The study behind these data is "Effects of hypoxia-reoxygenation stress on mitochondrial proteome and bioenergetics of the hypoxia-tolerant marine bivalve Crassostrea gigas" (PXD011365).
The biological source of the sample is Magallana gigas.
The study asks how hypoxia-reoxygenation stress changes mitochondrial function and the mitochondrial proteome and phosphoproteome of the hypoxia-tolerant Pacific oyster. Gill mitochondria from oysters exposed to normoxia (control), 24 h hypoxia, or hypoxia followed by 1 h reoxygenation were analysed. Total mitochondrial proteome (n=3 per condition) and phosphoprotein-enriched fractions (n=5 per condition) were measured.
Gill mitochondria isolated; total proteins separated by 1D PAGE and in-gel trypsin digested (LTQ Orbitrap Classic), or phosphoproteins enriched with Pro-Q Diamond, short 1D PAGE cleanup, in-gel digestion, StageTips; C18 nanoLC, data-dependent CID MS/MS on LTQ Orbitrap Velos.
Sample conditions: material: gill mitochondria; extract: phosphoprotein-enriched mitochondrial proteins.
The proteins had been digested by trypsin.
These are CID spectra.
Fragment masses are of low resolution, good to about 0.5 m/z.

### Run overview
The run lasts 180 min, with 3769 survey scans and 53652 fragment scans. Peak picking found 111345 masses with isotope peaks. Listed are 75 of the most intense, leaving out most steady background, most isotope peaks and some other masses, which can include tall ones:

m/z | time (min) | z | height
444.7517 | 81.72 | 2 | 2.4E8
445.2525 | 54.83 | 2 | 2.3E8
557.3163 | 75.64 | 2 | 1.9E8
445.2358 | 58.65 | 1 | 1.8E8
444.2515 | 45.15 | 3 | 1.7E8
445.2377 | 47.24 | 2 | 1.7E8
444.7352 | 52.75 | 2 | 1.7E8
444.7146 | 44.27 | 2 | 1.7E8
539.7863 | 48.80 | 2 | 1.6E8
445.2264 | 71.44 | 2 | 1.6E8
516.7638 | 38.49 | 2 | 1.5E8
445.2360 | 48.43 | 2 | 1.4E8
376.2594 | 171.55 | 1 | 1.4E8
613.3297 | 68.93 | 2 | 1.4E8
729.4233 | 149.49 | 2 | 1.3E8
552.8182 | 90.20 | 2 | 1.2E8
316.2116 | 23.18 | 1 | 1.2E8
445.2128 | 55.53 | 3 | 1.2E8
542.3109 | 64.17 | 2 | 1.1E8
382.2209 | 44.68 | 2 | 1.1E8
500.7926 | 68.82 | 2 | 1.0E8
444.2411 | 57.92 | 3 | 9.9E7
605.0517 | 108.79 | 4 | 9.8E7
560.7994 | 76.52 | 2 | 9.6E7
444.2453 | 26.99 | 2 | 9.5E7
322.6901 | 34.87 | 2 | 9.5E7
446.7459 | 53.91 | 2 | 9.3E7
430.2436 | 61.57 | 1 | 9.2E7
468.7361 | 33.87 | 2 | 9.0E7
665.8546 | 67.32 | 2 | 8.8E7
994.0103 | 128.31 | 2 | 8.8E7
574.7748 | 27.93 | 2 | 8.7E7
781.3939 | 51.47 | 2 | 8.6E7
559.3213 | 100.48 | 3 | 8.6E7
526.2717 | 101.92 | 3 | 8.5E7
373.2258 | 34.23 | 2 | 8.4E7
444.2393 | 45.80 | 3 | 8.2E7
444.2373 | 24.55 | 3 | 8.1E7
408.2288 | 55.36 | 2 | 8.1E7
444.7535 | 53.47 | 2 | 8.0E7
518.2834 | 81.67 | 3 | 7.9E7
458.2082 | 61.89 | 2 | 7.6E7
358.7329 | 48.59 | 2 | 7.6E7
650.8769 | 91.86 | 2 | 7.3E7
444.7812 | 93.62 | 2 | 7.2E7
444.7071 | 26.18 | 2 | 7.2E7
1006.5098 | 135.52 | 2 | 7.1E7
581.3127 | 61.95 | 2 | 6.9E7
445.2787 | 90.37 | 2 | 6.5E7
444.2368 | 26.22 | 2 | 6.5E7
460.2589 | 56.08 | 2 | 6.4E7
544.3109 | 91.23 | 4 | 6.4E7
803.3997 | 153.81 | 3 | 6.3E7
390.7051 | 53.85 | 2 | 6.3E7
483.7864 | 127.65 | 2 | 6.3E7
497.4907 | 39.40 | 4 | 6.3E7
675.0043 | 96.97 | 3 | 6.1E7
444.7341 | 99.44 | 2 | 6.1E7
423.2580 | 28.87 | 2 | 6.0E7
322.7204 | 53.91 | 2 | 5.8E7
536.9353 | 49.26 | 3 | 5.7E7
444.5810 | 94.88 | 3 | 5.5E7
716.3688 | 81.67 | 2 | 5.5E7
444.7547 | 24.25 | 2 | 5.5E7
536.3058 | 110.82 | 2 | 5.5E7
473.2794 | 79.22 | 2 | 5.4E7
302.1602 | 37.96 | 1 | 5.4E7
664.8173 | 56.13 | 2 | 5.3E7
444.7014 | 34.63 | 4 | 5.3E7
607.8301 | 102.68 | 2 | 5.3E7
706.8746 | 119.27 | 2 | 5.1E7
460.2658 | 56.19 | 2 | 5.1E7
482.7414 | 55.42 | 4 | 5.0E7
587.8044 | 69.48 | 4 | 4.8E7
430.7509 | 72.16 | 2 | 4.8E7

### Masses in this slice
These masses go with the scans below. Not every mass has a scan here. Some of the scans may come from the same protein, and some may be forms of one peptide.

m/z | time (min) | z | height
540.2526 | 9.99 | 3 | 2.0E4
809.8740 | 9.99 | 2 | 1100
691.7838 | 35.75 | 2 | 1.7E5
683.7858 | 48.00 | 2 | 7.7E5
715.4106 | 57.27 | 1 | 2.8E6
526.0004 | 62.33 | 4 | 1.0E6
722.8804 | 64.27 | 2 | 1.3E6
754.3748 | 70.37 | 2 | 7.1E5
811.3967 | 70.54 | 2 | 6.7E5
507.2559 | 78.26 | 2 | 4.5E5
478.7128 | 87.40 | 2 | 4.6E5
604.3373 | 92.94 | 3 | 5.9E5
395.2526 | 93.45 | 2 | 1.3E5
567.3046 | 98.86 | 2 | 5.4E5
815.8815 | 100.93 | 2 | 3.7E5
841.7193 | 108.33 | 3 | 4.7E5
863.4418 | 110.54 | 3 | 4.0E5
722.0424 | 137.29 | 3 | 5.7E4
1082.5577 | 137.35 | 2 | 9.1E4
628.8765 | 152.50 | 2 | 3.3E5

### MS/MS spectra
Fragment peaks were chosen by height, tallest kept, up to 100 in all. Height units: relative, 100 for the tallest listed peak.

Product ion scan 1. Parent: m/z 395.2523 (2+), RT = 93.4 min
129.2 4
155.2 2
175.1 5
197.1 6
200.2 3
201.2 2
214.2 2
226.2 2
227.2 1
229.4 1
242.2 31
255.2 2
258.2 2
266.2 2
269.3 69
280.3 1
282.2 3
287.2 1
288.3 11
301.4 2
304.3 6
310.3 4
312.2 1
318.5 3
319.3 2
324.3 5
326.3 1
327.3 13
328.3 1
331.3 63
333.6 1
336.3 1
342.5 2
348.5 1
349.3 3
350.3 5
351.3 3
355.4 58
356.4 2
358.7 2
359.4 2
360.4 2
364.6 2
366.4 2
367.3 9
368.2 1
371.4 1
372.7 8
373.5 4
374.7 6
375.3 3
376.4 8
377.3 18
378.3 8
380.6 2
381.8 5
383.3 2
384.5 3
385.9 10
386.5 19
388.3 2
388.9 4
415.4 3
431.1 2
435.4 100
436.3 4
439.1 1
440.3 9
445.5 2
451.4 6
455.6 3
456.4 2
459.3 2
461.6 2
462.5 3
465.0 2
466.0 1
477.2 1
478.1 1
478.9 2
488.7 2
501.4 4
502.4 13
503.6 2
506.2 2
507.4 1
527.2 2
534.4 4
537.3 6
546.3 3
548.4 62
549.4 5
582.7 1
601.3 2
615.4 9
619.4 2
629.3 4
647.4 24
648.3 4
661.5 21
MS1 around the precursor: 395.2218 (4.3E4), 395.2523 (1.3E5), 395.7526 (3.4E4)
Proposed sequence: GALLFLR
Est. probability: 0.99
Other possibilities: none close
Explained peaks: 175.1 y1, 288.3 y2, 435.4 y3, 548.4 y4, 661.5 y5, 331.3 y5²⁺, 129.2 b2, 242.2 b3, 355.4 b4, 502.4 b5, 615.4 b6, 214.2 a3, 327.3 a4, 386.5 precursor-H2O²⁺, 356.4 b4 iso1, 436.3 y3 iso1, 549.4 y4 iso1

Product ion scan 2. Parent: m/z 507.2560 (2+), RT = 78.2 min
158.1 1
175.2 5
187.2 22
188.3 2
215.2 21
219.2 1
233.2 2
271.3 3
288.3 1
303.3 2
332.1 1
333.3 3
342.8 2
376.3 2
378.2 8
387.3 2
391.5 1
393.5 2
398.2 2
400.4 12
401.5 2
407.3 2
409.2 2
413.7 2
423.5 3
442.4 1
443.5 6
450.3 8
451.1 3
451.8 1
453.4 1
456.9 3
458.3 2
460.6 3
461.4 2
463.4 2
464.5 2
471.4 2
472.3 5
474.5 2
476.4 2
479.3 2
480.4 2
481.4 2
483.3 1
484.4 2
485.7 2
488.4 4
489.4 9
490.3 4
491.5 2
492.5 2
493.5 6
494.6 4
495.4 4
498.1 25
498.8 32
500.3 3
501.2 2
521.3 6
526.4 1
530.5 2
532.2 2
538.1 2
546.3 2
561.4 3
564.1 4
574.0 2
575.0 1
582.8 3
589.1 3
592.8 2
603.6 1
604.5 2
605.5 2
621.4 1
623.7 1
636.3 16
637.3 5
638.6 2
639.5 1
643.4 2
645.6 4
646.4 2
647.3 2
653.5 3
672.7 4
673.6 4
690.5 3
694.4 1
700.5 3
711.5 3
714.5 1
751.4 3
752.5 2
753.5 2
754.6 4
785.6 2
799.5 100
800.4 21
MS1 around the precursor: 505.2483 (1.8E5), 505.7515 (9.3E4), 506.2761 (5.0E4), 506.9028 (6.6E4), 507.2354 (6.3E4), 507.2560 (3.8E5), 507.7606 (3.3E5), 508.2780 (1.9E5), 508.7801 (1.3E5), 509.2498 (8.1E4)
Proposed sequence: TLYDAFQR
Est. probability: 0.99
Other possibilities: none close
Explained peaks: 175.2 y1, 303.3 y2, 450.3 y3, 521.3 y4, 636.3 y5, 799.5 y6, 400.4 y6²⁺, 215.2 b2, 378.2 b3, 711.5 b6, 187.2 a2, 498.1 precursor-H2O²⁺, 451.1 y3 iso1, 637.3 y5 iso1, 800.4 y6 iso1

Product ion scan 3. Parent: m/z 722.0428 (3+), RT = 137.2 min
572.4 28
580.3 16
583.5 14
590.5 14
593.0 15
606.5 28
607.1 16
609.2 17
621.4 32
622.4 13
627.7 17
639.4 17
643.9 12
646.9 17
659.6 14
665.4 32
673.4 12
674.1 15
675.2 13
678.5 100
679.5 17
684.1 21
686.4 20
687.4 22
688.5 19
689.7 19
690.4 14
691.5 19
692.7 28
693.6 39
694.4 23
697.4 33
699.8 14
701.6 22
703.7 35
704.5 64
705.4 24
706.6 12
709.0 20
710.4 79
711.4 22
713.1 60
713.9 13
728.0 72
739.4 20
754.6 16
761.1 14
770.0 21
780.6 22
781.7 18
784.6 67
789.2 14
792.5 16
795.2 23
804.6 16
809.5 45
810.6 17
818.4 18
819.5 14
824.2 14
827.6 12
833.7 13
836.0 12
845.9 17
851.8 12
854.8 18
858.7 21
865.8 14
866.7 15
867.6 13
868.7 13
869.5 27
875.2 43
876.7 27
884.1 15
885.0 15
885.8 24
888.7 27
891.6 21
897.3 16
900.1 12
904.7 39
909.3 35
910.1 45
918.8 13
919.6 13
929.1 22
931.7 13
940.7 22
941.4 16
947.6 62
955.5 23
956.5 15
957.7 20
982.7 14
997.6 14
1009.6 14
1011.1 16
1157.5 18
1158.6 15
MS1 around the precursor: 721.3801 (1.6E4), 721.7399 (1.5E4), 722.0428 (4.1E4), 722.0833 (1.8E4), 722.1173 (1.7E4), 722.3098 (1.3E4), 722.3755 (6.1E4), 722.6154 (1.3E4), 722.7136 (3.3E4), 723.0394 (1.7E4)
Proposed sequence: NNVVGIIVPDPEVMPGWAEK
Est. probability: 0.90
Other possibilities: none close
Explained peaks: 687.4 y6, 818.4 y7, 678.5 y12²⁺, 728.0 y13²⁺, 784.6 y14²⁺, 869.5 y16²⁺, 710.4 b7, 809.5 b8, 674.1 b13²⁺, 739.4 b14²⁺, 909.3 b17²⁺, 1009.6 b19²⁺, 711.4 b7 iso1, 810.6 b8 iso1

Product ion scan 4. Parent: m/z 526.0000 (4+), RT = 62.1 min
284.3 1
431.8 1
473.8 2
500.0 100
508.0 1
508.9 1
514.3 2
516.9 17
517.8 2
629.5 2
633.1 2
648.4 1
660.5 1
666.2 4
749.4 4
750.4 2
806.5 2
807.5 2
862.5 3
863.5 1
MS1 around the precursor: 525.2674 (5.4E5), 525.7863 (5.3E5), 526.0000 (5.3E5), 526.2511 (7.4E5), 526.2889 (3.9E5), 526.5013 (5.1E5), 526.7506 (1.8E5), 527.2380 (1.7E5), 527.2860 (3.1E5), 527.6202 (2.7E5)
Proposed sequence: unassigned

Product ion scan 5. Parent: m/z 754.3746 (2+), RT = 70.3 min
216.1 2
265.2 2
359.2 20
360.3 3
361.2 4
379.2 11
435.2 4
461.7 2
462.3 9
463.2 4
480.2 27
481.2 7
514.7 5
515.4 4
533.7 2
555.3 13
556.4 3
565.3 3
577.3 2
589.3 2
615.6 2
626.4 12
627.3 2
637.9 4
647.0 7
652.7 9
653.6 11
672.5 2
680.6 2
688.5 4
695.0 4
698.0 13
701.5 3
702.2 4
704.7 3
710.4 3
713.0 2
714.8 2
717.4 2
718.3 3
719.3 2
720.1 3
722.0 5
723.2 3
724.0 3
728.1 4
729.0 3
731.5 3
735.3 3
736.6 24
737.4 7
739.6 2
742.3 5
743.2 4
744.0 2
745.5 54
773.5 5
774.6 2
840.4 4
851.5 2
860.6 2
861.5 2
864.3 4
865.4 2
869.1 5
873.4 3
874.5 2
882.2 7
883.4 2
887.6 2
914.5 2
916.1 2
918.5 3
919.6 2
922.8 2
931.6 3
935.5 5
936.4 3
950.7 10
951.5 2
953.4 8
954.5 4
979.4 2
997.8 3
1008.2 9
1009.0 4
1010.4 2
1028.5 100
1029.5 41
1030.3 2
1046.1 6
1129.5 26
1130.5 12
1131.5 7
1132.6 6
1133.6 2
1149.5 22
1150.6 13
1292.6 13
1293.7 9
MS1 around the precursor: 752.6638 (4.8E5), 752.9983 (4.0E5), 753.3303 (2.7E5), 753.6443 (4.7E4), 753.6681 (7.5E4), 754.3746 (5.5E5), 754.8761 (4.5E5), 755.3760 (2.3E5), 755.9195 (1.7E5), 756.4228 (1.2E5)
Proposed sequence: NTYTPGTFAPVPDK
Est. probability: 0.99
Other possibilities: none close
Explained peaks: 359.2 y3, 555.3 y5, 626.4 y6, 773.5 y7, 1028.5 y10, 514.7 y10²⁺, 1129.5 y11, 1292.6 y12, 216.1 b2, 379.2 b3, 480.2 b4, 577.3 b5, 735.3 b7, 953.4 b9, 1149.5 b11, 1010.4 y10-H2O, 361.2 b3-H2O, 462.3 b4-H2O, 717.4 b7-H2O, 718.3 b7-NH3, 864.3 b8-H2O, 745.5 precursor-H2O²⁺, 360.3 y3 iso1, 481.2 b4 iso1, 556.4 y5 iso1, 627.3 y6 iso1, 774.6 y7 iso1, 954.5 b9 iso1, 1029.5 y10 iso1, 1130.5 y11 iso1, 1150.6 b11 iso1, 1293.7 y12 iso1

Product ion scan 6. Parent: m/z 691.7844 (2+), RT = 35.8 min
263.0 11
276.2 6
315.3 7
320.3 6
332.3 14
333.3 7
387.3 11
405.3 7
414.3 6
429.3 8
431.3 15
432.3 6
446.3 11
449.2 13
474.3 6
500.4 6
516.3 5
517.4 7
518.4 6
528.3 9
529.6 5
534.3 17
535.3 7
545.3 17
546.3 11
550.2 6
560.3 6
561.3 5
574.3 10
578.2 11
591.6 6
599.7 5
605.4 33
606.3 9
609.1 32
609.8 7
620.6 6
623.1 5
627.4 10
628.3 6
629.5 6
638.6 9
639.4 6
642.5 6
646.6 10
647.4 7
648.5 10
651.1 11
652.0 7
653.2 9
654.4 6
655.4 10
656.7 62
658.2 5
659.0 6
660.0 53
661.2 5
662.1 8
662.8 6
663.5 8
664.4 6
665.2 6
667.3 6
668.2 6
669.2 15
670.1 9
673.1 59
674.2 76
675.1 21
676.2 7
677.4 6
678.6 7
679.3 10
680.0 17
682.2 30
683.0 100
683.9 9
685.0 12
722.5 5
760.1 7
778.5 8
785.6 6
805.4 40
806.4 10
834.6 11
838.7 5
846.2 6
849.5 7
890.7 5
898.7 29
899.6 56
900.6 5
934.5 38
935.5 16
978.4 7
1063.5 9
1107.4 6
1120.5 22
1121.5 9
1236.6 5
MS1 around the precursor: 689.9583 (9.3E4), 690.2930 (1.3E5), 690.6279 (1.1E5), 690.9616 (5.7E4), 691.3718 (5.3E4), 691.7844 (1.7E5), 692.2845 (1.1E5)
Proposed sequence: M[Oxidation]DGEELSAEEEK
Est. probability: 0.99
Other possibilities: none close
Explained peaks: 276.2 y2, 405.3 y3, 534.3 y4, 605.4 y5, 805.4 y7, 934.5 y8, 1063.5 y9, 1120.5 y10, 263.0 b2, 320.3 b3, 449.2 b4, 578.2 b5, 849.5 b8, 978.4 b9, 1107.4 b10, 1236.6 b11, 387.3 y3-H2O, 516.3 y4-H2O, 431.3 b4-H2O, 560.3 b5-H2O, 550.2 a5, 683.0 precursor-H2O²⁺, 535.3 y4 iso1, 606.3 y5 iso1, 806.4 y7 iso1, 935.5 y8 iso1, 1121.5 y10 iso1

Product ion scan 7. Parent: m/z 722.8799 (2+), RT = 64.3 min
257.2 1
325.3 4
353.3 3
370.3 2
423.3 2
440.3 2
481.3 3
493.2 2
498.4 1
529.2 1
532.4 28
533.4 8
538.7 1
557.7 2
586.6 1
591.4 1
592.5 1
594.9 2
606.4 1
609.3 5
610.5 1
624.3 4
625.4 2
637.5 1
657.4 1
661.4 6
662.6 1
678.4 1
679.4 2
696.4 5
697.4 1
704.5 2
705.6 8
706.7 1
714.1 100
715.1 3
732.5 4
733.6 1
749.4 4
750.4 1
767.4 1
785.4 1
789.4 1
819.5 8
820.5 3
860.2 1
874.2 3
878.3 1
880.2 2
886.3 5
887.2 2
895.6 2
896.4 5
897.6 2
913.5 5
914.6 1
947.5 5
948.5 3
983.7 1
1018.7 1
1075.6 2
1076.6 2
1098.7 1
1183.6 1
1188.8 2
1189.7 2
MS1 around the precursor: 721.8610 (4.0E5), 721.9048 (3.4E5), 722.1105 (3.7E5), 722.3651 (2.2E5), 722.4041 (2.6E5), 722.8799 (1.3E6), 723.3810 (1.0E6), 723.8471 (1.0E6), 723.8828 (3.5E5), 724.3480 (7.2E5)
Proposed sequence: QQIQQSAEPFIR
Est. probability: 0.99
Other possibilities: none close
Explained peaks: 532.4 y4, 661.4 y5, 732.5 y6, 819.5 y7, 947.5 y8, 1075.6 y9, 1188.8 y10, 913.5 b8, 353.3 b3-NH3, 481.3 b4-NH3, 609.3 b5-NH3, 696.4 b6-NH3, 896.4 b8-NH3, 714.1 precursor-H2O²⁺, 533.4 y4 iso1, 610.5 b5-NH3 iso1, 662.6 y5 iso1, 697.4 b6-NH3 iso1, 733.6 y6 iso1, 820.5 y7 iso1, 897.6 b8-NH3 iso1, 914.6 b8 iso1, 948.5 y8 iso1, 1076.6 y9 iso1, 1189.7 y10 iso1

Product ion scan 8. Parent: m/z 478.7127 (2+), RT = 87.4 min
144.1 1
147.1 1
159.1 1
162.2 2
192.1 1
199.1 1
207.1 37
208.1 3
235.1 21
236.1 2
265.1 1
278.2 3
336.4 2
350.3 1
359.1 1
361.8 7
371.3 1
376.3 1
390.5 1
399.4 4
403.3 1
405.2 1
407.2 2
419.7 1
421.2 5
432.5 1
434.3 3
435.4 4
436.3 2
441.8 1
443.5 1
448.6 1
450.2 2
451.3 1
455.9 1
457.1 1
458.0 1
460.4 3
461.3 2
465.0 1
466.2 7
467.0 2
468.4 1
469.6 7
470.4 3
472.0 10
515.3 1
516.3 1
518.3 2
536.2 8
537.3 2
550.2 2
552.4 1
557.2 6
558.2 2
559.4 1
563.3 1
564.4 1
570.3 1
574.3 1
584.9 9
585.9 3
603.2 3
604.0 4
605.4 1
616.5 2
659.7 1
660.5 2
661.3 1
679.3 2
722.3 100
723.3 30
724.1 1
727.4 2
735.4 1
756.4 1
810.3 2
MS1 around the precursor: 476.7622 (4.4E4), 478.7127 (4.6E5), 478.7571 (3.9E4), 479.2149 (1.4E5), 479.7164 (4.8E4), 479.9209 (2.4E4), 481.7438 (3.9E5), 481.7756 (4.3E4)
Proposed sequence: SFWEEMK
Est. probability: 0.99
Other possibilities: none close
Explained peaks: 278.2 y2, 536.2 y4, 722.3 y5, 361.8 y5²⁺, 435.4 y6²⁺, 235.1 b2, 421.2 b3, 550.2 b4, 679.3 b5, 810.3 b6, 518.3 y4-H2O, 207.1 a2, 537.3 y4 iso1, 723.3 y5 iso1

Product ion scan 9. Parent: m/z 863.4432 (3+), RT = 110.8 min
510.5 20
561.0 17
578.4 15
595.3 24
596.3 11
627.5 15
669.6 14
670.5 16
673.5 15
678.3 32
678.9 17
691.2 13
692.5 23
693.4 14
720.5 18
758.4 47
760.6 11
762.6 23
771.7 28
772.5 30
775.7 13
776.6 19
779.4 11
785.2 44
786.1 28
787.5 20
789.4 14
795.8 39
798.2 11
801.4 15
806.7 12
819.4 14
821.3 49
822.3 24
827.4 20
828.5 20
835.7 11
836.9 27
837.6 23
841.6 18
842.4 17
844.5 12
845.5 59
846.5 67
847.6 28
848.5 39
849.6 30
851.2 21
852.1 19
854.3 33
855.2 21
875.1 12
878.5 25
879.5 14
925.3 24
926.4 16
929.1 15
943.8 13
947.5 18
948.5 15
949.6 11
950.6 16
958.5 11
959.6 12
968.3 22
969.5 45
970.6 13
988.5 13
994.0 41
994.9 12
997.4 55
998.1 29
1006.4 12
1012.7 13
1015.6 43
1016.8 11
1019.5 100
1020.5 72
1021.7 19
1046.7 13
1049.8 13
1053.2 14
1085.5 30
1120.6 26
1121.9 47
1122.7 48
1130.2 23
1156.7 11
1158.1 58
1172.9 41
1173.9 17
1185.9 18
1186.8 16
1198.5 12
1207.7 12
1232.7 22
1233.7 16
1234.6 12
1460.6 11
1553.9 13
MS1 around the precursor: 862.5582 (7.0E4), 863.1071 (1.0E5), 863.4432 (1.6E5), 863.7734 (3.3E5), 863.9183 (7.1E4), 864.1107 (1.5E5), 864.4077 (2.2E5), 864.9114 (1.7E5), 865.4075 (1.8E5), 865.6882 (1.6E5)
Proposed sequence: no confident match

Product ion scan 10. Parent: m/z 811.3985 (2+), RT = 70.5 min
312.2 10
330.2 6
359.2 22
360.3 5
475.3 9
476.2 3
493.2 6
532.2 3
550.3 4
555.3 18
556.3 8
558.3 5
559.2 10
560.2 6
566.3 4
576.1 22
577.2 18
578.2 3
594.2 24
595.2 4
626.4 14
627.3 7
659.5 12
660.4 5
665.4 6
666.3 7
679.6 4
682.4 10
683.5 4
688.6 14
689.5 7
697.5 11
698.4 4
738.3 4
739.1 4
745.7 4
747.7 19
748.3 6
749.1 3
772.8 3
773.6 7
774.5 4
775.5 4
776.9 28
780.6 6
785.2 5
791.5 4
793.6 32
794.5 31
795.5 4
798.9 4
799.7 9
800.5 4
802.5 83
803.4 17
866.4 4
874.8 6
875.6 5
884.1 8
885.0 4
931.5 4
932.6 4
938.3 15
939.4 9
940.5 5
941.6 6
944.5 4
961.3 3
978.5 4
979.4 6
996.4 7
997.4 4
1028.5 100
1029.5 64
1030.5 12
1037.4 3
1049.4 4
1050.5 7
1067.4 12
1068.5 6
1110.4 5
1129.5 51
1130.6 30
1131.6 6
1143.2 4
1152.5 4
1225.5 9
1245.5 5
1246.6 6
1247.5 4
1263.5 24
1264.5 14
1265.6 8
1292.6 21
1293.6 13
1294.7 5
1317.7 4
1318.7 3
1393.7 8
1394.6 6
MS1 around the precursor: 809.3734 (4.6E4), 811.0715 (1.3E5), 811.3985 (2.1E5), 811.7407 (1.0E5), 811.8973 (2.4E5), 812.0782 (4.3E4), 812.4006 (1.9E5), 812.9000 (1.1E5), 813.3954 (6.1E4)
Against scan 5, the neutral mass is about 114.05 Da heavier. Recurring here: that scan's y3, y5, y6, y10, y11 and y12. Shifted by that mass: that scan's b2 to 330.2 (b3 here), b3 to 493.2 (b4 here), b4 to 594.2 (b5 here), b9 to 1067.4 (b10 here), b11 to 1263.5 (b12 here).
Proposed sequence: NNTYTPGTFAPVPDK
Est. probability: 0.99
Other possibilities: none close
Explained peaks: 359.2 y3, 555.3 y5, 626.4 y6, 1028.5 y10, 1129.5 y11, 1292.6 y12, 1393.7 y13, 697.5 y13²⁺, 330.2 b3, 493.2 b4, 594.2 b5, 748.3 b7, 996.4 b9, 1067.4 b10, 1263.5 b12, 312.2 b3-H2O, 475.3 b4-H2O, 576.1 b5-H2O, 978.5 b9-H2O, 979.4 b9-NH3, 1049.4 b10-H2O, 1245.5 b12-H2O, 1246.6 b12-NH3, 802.5 precursor-H2O²⁺, 360.3 y3 iso1, 556.3 y5 iso1, 595.2 b5 iso1, 627.3 y6 iso1, 997.4 b9 iso1, 1029.5 y10 iso1, 1068.5 b10 iso1, 1130.6 y11 iso1, 1247.5 b12-NH3 iso1, 1264.5 b12 iso1, 1293.6 y12 iso1, 1394.6 y13 iso1

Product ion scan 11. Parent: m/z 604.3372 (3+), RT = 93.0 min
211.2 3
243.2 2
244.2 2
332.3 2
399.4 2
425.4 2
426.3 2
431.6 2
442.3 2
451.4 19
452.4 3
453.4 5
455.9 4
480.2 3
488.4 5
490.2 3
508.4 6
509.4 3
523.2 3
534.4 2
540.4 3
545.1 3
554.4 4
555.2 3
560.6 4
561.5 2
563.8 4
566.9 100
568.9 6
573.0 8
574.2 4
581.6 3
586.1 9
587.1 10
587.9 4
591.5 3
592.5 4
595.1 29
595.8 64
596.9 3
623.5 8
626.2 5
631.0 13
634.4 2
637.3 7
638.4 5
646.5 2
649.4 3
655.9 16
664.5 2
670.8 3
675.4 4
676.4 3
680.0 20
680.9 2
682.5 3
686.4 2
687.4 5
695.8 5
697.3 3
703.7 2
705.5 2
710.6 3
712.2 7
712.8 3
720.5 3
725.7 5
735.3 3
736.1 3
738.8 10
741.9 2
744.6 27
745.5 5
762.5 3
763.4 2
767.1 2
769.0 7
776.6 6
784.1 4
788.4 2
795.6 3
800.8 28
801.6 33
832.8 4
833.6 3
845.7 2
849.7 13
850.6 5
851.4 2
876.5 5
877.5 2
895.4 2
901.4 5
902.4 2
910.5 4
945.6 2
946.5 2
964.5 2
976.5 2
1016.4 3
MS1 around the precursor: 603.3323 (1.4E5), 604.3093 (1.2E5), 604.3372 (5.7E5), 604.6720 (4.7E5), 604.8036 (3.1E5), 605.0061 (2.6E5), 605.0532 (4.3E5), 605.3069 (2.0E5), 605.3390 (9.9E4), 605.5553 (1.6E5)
Proposed sequence: LPLELTKDPEC[Carbamidomethyl]AALIK
Est. probability: 0.99
Other possibilities: none close
Explained peaks: 901.4 y8, 451.4 y8²⁺, 623.5 y11²⁺, 680.0 y12²⁺, 744.6 y13²⁺, 800.8 y14²⁺, 849.7 y15²⁺, 566.9 y15³⁺, 211.2 b2, 453.4 b4, 795.6 b7, 910.5 b8, 902.4 y8 iso1

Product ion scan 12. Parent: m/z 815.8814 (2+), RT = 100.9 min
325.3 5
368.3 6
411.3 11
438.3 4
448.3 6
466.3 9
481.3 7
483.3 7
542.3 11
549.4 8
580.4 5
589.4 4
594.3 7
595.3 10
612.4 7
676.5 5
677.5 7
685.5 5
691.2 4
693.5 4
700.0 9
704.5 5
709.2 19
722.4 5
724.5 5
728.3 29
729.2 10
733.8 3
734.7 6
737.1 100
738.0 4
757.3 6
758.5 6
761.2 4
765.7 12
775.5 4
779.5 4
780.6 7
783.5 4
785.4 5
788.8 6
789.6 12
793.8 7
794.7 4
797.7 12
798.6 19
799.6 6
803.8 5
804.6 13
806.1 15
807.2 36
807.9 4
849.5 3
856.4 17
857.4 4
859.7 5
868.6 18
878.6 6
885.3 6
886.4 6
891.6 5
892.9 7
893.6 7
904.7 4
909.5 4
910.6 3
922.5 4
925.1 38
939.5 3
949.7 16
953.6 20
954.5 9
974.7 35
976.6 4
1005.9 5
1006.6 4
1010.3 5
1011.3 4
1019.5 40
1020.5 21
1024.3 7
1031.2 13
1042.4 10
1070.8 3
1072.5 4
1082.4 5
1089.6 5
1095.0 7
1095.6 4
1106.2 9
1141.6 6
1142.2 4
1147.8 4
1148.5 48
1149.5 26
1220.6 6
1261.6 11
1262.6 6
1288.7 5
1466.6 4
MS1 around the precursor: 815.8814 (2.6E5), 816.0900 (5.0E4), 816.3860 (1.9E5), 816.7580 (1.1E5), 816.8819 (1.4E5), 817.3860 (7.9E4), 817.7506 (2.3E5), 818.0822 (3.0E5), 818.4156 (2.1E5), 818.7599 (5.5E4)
Proposed sequence: TGPNLEYQWMTYK
Est. probability: 0.99
Other possibilities: none close
Explained peaks: 411.3 y3, 542.3 y4, 728.3 y5, 856.4 y6, 1019.5 y7, 1148.5 y8, 1261.6 y9, 737.1 y11²⁺, 765.7 y12²⁺, 483.3 b5, 612.4 b6, 775.5 b7, 1089.6 b9, 1220.6 b10, 466.3 b5-NH3, 594.3 b6-H2O, 595.3 b6-NH3, 757.3 b7-H2O, 1072.5 b9-NH3, 1466.6 b12-H2O, 807.2 precursor-H2O²⁺, 729.2 y5 iso1, 857.4 y6 iso1, 1020.5 y7 iso1, 1149.5 y8 iso1, 1262.6 y9 iso1

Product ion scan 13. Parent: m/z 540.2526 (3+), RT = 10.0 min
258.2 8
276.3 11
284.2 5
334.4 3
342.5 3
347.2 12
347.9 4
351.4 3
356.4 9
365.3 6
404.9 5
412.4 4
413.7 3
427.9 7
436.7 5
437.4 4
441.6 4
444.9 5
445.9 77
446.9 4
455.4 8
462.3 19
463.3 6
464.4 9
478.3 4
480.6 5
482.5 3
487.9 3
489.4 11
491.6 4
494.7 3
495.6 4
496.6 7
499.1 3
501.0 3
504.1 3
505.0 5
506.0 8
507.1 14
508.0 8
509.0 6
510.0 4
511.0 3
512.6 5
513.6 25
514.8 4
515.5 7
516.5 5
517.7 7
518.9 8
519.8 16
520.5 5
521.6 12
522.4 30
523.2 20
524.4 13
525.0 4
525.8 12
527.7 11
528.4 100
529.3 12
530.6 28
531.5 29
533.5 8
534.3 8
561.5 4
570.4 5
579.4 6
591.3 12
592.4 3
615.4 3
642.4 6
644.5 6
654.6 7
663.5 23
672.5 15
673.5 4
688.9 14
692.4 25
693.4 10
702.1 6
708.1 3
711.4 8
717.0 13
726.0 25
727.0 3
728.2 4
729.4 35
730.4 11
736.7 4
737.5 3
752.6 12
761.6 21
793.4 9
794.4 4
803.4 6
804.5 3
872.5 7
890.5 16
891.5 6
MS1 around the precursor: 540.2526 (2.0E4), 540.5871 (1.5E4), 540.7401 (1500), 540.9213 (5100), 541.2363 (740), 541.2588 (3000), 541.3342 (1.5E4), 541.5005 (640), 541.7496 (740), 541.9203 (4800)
Proposed sequence: PADKETSPTTEGEEK
Est. probability: 0.99
Other possibilities: none close
Explained peaks: 276.3 y2, 462.3 y4, 591.3 y5, 692.4 y6, 793.4 y7, 890.5 y8, 445.9 y8²⁺, 489.4 y9²⁺, 726.0 y13²⁺, 761.6 y14²⁺, 284.2 b3, 412.4 b4, 642.4 b6, 729.4 b7, 464.4 b9²⁺, 672.5 b13²⁺, 258.2 y2-H2O, 356.4 b7-H2O²⁺, 455.4 b9-H2O²⁺, 506.0 b10-H2O²⁺, 663.5 b13-H2O²⁺, 463.3 y4 iso1, 592.4 y5 iso1, 693.4 y6 iso1, 730.4 b7 iso1, 794.4 y7 iso1, 891.5 y8 iso1

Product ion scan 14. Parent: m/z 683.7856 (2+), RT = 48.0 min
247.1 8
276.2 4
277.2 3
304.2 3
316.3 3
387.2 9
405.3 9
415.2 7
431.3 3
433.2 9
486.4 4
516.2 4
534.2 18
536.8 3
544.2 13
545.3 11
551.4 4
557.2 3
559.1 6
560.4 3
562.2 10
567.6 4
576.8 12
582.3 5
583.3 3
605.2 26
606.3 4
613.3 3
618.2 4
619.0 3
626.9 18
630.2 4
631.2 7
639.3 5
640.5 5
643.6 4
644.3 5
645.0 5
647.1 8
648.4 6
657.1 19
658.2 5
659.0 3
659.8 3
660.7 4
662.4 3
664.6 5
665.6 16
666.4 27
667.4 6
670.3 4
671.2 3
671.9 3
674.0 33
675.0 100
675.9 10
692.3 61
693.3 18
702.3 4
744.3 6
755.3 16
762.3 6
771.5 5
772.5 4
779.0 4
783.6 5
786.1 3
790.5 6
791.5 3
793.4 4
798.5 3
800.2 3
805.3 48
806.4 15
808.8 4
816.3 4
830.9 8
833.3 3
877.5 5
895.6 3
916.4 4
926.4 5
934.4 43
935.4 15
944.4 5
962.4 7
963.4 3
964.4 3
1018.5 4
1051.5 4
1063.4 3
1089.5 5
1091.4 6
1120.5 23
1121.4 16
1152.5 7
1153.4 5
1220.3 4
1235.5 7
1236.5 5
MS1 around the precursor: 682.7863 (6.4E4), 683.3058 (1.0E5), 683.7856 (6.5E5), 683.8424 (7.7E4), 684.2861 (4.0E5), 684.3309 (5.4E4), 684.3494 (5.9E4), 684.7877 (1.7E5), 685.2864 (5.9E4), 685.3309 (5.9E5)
Relative to scan 6, this peptide measures about 16.00 Da lighter. The peaks in common include scan 6's y3, y4, y5, y7, y8 and y10. Shifted by that mass: that scan's b2 to 247.1, b3 to 304.2, b4 to 433.2, b5 to 562.2, b8 to 833.3.
Proposed sequence: MDGEELSAEEEK
Est. probability: 0.99
Other possibilities: none close
Explained peaks: 405.3 y3, 534.2 y4, 605.2 y5, 692.3 y6, 805.3 y7, 934.4 y8, 1120.5 y10, 1235.5 y11, 247.1 b2, 304.2 b3, 433.2 b4, 562.2 b5, 762.3 b7, 833.3 b8, 962.4 b9, 1091.4 b10, 1220.3 b11, 387.2 y3-H2O, 516.2 y4-H2O, 916.4 y8-H2O, 544.2 b5-H2O, 744.3 b7-H2O, 944.4 b9-H2O, 675.0 precursor-H2O²⁺, 606.3 y5 iso1, 693.3 y6 iso1, 806.4 y7 iso1, 935.4 y8 iso1, 963.4 b9 iso1, 1121.4 y10 iso1, 1236.5 y11 iso1

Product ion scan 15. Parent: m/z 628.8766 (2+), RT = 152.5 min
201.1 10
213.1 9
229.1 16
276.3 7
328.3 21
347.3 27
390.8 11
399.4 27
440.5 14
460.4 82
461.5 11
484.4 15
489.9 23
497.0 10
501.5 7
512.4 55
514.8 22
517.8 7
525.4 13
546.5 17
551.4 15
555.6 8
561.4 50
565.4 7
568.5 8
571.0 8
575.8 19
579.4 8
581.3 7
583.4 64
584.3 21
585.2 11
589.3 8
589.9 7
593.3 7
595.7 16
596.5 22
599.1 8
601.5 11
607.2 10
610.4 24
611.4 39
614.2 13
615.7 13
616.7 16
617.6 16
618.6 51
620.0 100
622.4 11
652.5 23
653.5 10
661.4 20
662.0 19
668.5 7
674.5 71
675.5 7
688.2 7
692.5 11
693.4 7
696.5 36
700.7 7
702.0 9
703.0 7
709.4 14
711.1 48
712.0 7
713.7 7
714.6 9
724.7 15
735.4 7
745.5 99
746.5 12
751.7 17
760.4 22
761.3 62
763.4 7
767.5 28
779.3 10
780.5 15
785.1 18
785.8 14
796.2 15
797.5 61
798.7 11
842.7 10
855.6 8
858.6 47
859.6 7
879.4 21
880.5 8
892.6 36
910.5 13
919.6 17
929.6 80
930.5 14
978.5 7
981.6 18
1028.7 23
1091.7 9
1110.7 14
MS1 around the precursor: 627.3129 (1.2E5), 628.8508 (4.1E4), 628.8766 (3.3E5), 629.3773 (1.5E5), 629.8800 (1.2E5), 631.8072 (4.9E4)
Proposed sequence: DLVALAITLAEK
Est. probability: 0.99
Other possibilities: none close
Explained peaks: 276.3 y2, 347.3 y3, 460.4 y4, 561.4 y5, 674.5 y6, 745.5 y7, 858.6 y8, 929.6 y9, 1028.7 y10, 514.8 y10²⁺, 229.1 b2, 328.3 b3, 399.4 b4, 512.4 b5, 583.4 b6, 696.5 b7, 797.5 b8, 981.6 b10, 1110.7 b11, 565.4 b6-H2O, 892.6 b9-H2O, 201.1 a2, 484.4 a5, 668.5 a7, 620.0 precursor-H2O²⁺, 461.5 y4 iso1, 584.3 b6 iso1, 675.5 y6 iso1, 746.5 y7 iso1, 798.7 b8 iso1, 859.6 y8 iso1, 930.5 y9 iso1

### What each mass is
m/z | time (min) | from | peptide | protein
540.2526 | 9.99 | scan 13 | PADKETSPTTEGEEK | Uncharacterized protein (K1PUZ1)
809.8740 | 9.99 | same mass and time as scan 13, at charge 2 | PADKETSPTTEGEEK | Uncharacterized protein (K1PUZ1)
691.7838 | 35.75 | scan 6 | M[Oxidation]DGEELSAEEEK | Uncharacterized protein (A0A8W8KNG1)
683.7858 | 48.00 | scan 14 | MDGEELSAEEEK | Uncharacterized protein (A0A8W8KNG1)
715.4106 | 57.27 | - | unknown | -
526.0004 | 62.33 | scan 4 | unknown | -
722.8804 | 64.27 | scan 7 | QQIQQSAEPFIR | Uncharacterized protein (K1PUZ1)
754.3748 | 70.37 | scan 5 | NTYTPGTFAPVPDK | Uncharacterized protein (A0A8W8KNG1)
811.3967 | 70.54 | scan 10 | NNTYTPGTFAPVPDK | Uncharacterized protein (A0A8W8KNG1)
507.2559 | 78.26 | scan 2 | TLYDAFQR | Long-chain-fatty-acid--CoA ligase (A0A8W8LNN9)
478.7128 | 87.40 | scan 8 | SFWEEMK | Uncharacterized protein (A0A8W8KNG1)
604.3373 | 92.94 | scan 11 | LPLELTKDPEC[Carbamidomethyl]AALIK | Osteoclast-stimulating factor 1 (K1PA22)
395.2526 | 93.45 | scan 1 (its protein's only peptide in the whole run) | GALLFLR | Solute carrier family 25 member 42 (A0A8W8P0B1) (rests on one peptide)
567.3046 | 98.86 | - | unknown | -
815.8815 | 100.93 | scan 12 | TGPNLEYQWMTYK | Long-chain-fatty-acid--CoA ligase (A0A8W8LNN9)
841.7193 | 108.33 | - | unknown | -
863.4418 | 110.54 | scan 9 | unknown | -
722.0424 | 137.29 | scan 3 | NNVVGIIVPDPEVMPGWAEK | Long-chain-fatty-acid--CoA ligase (A0A8W8LNN9)
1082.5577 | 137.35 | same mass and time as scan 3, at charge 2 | NNVVGIIVPDPEVMPGWAEK | Long-chain-fatty-acid--CoA ligase (A0A8W8LNN9)
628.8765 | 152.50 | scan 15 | DLVALAITLAEK | Dolichyl-diphosphooligosaccharide--protein glycosyltransferase subunit 1 (A0A8W8LRU3)

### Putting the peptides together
- Scans 2, 3 and 12: 3 peptides of Long-chain-fatty-acid--CoA ligase (A0A8W8LNN9, Magallana gigas). These scans cover residues 76-83, 98-110 and 580-599 of its 683 residues.
- Scans 5, 6, 8, 10 and 14: 4 peptides of Uncharacterized protein (A0A8W8KNG1, Magallana gigas). These scans cover residues 92-110 and 213-227 of its 260 residues.
- Scans 7 and 13: 2 peptides of Uncharacterized protein (CGI_10006936, K1PUZ1, Magallana gigas). These scans cover residues 2-16 and 46-57 of its 354 residues.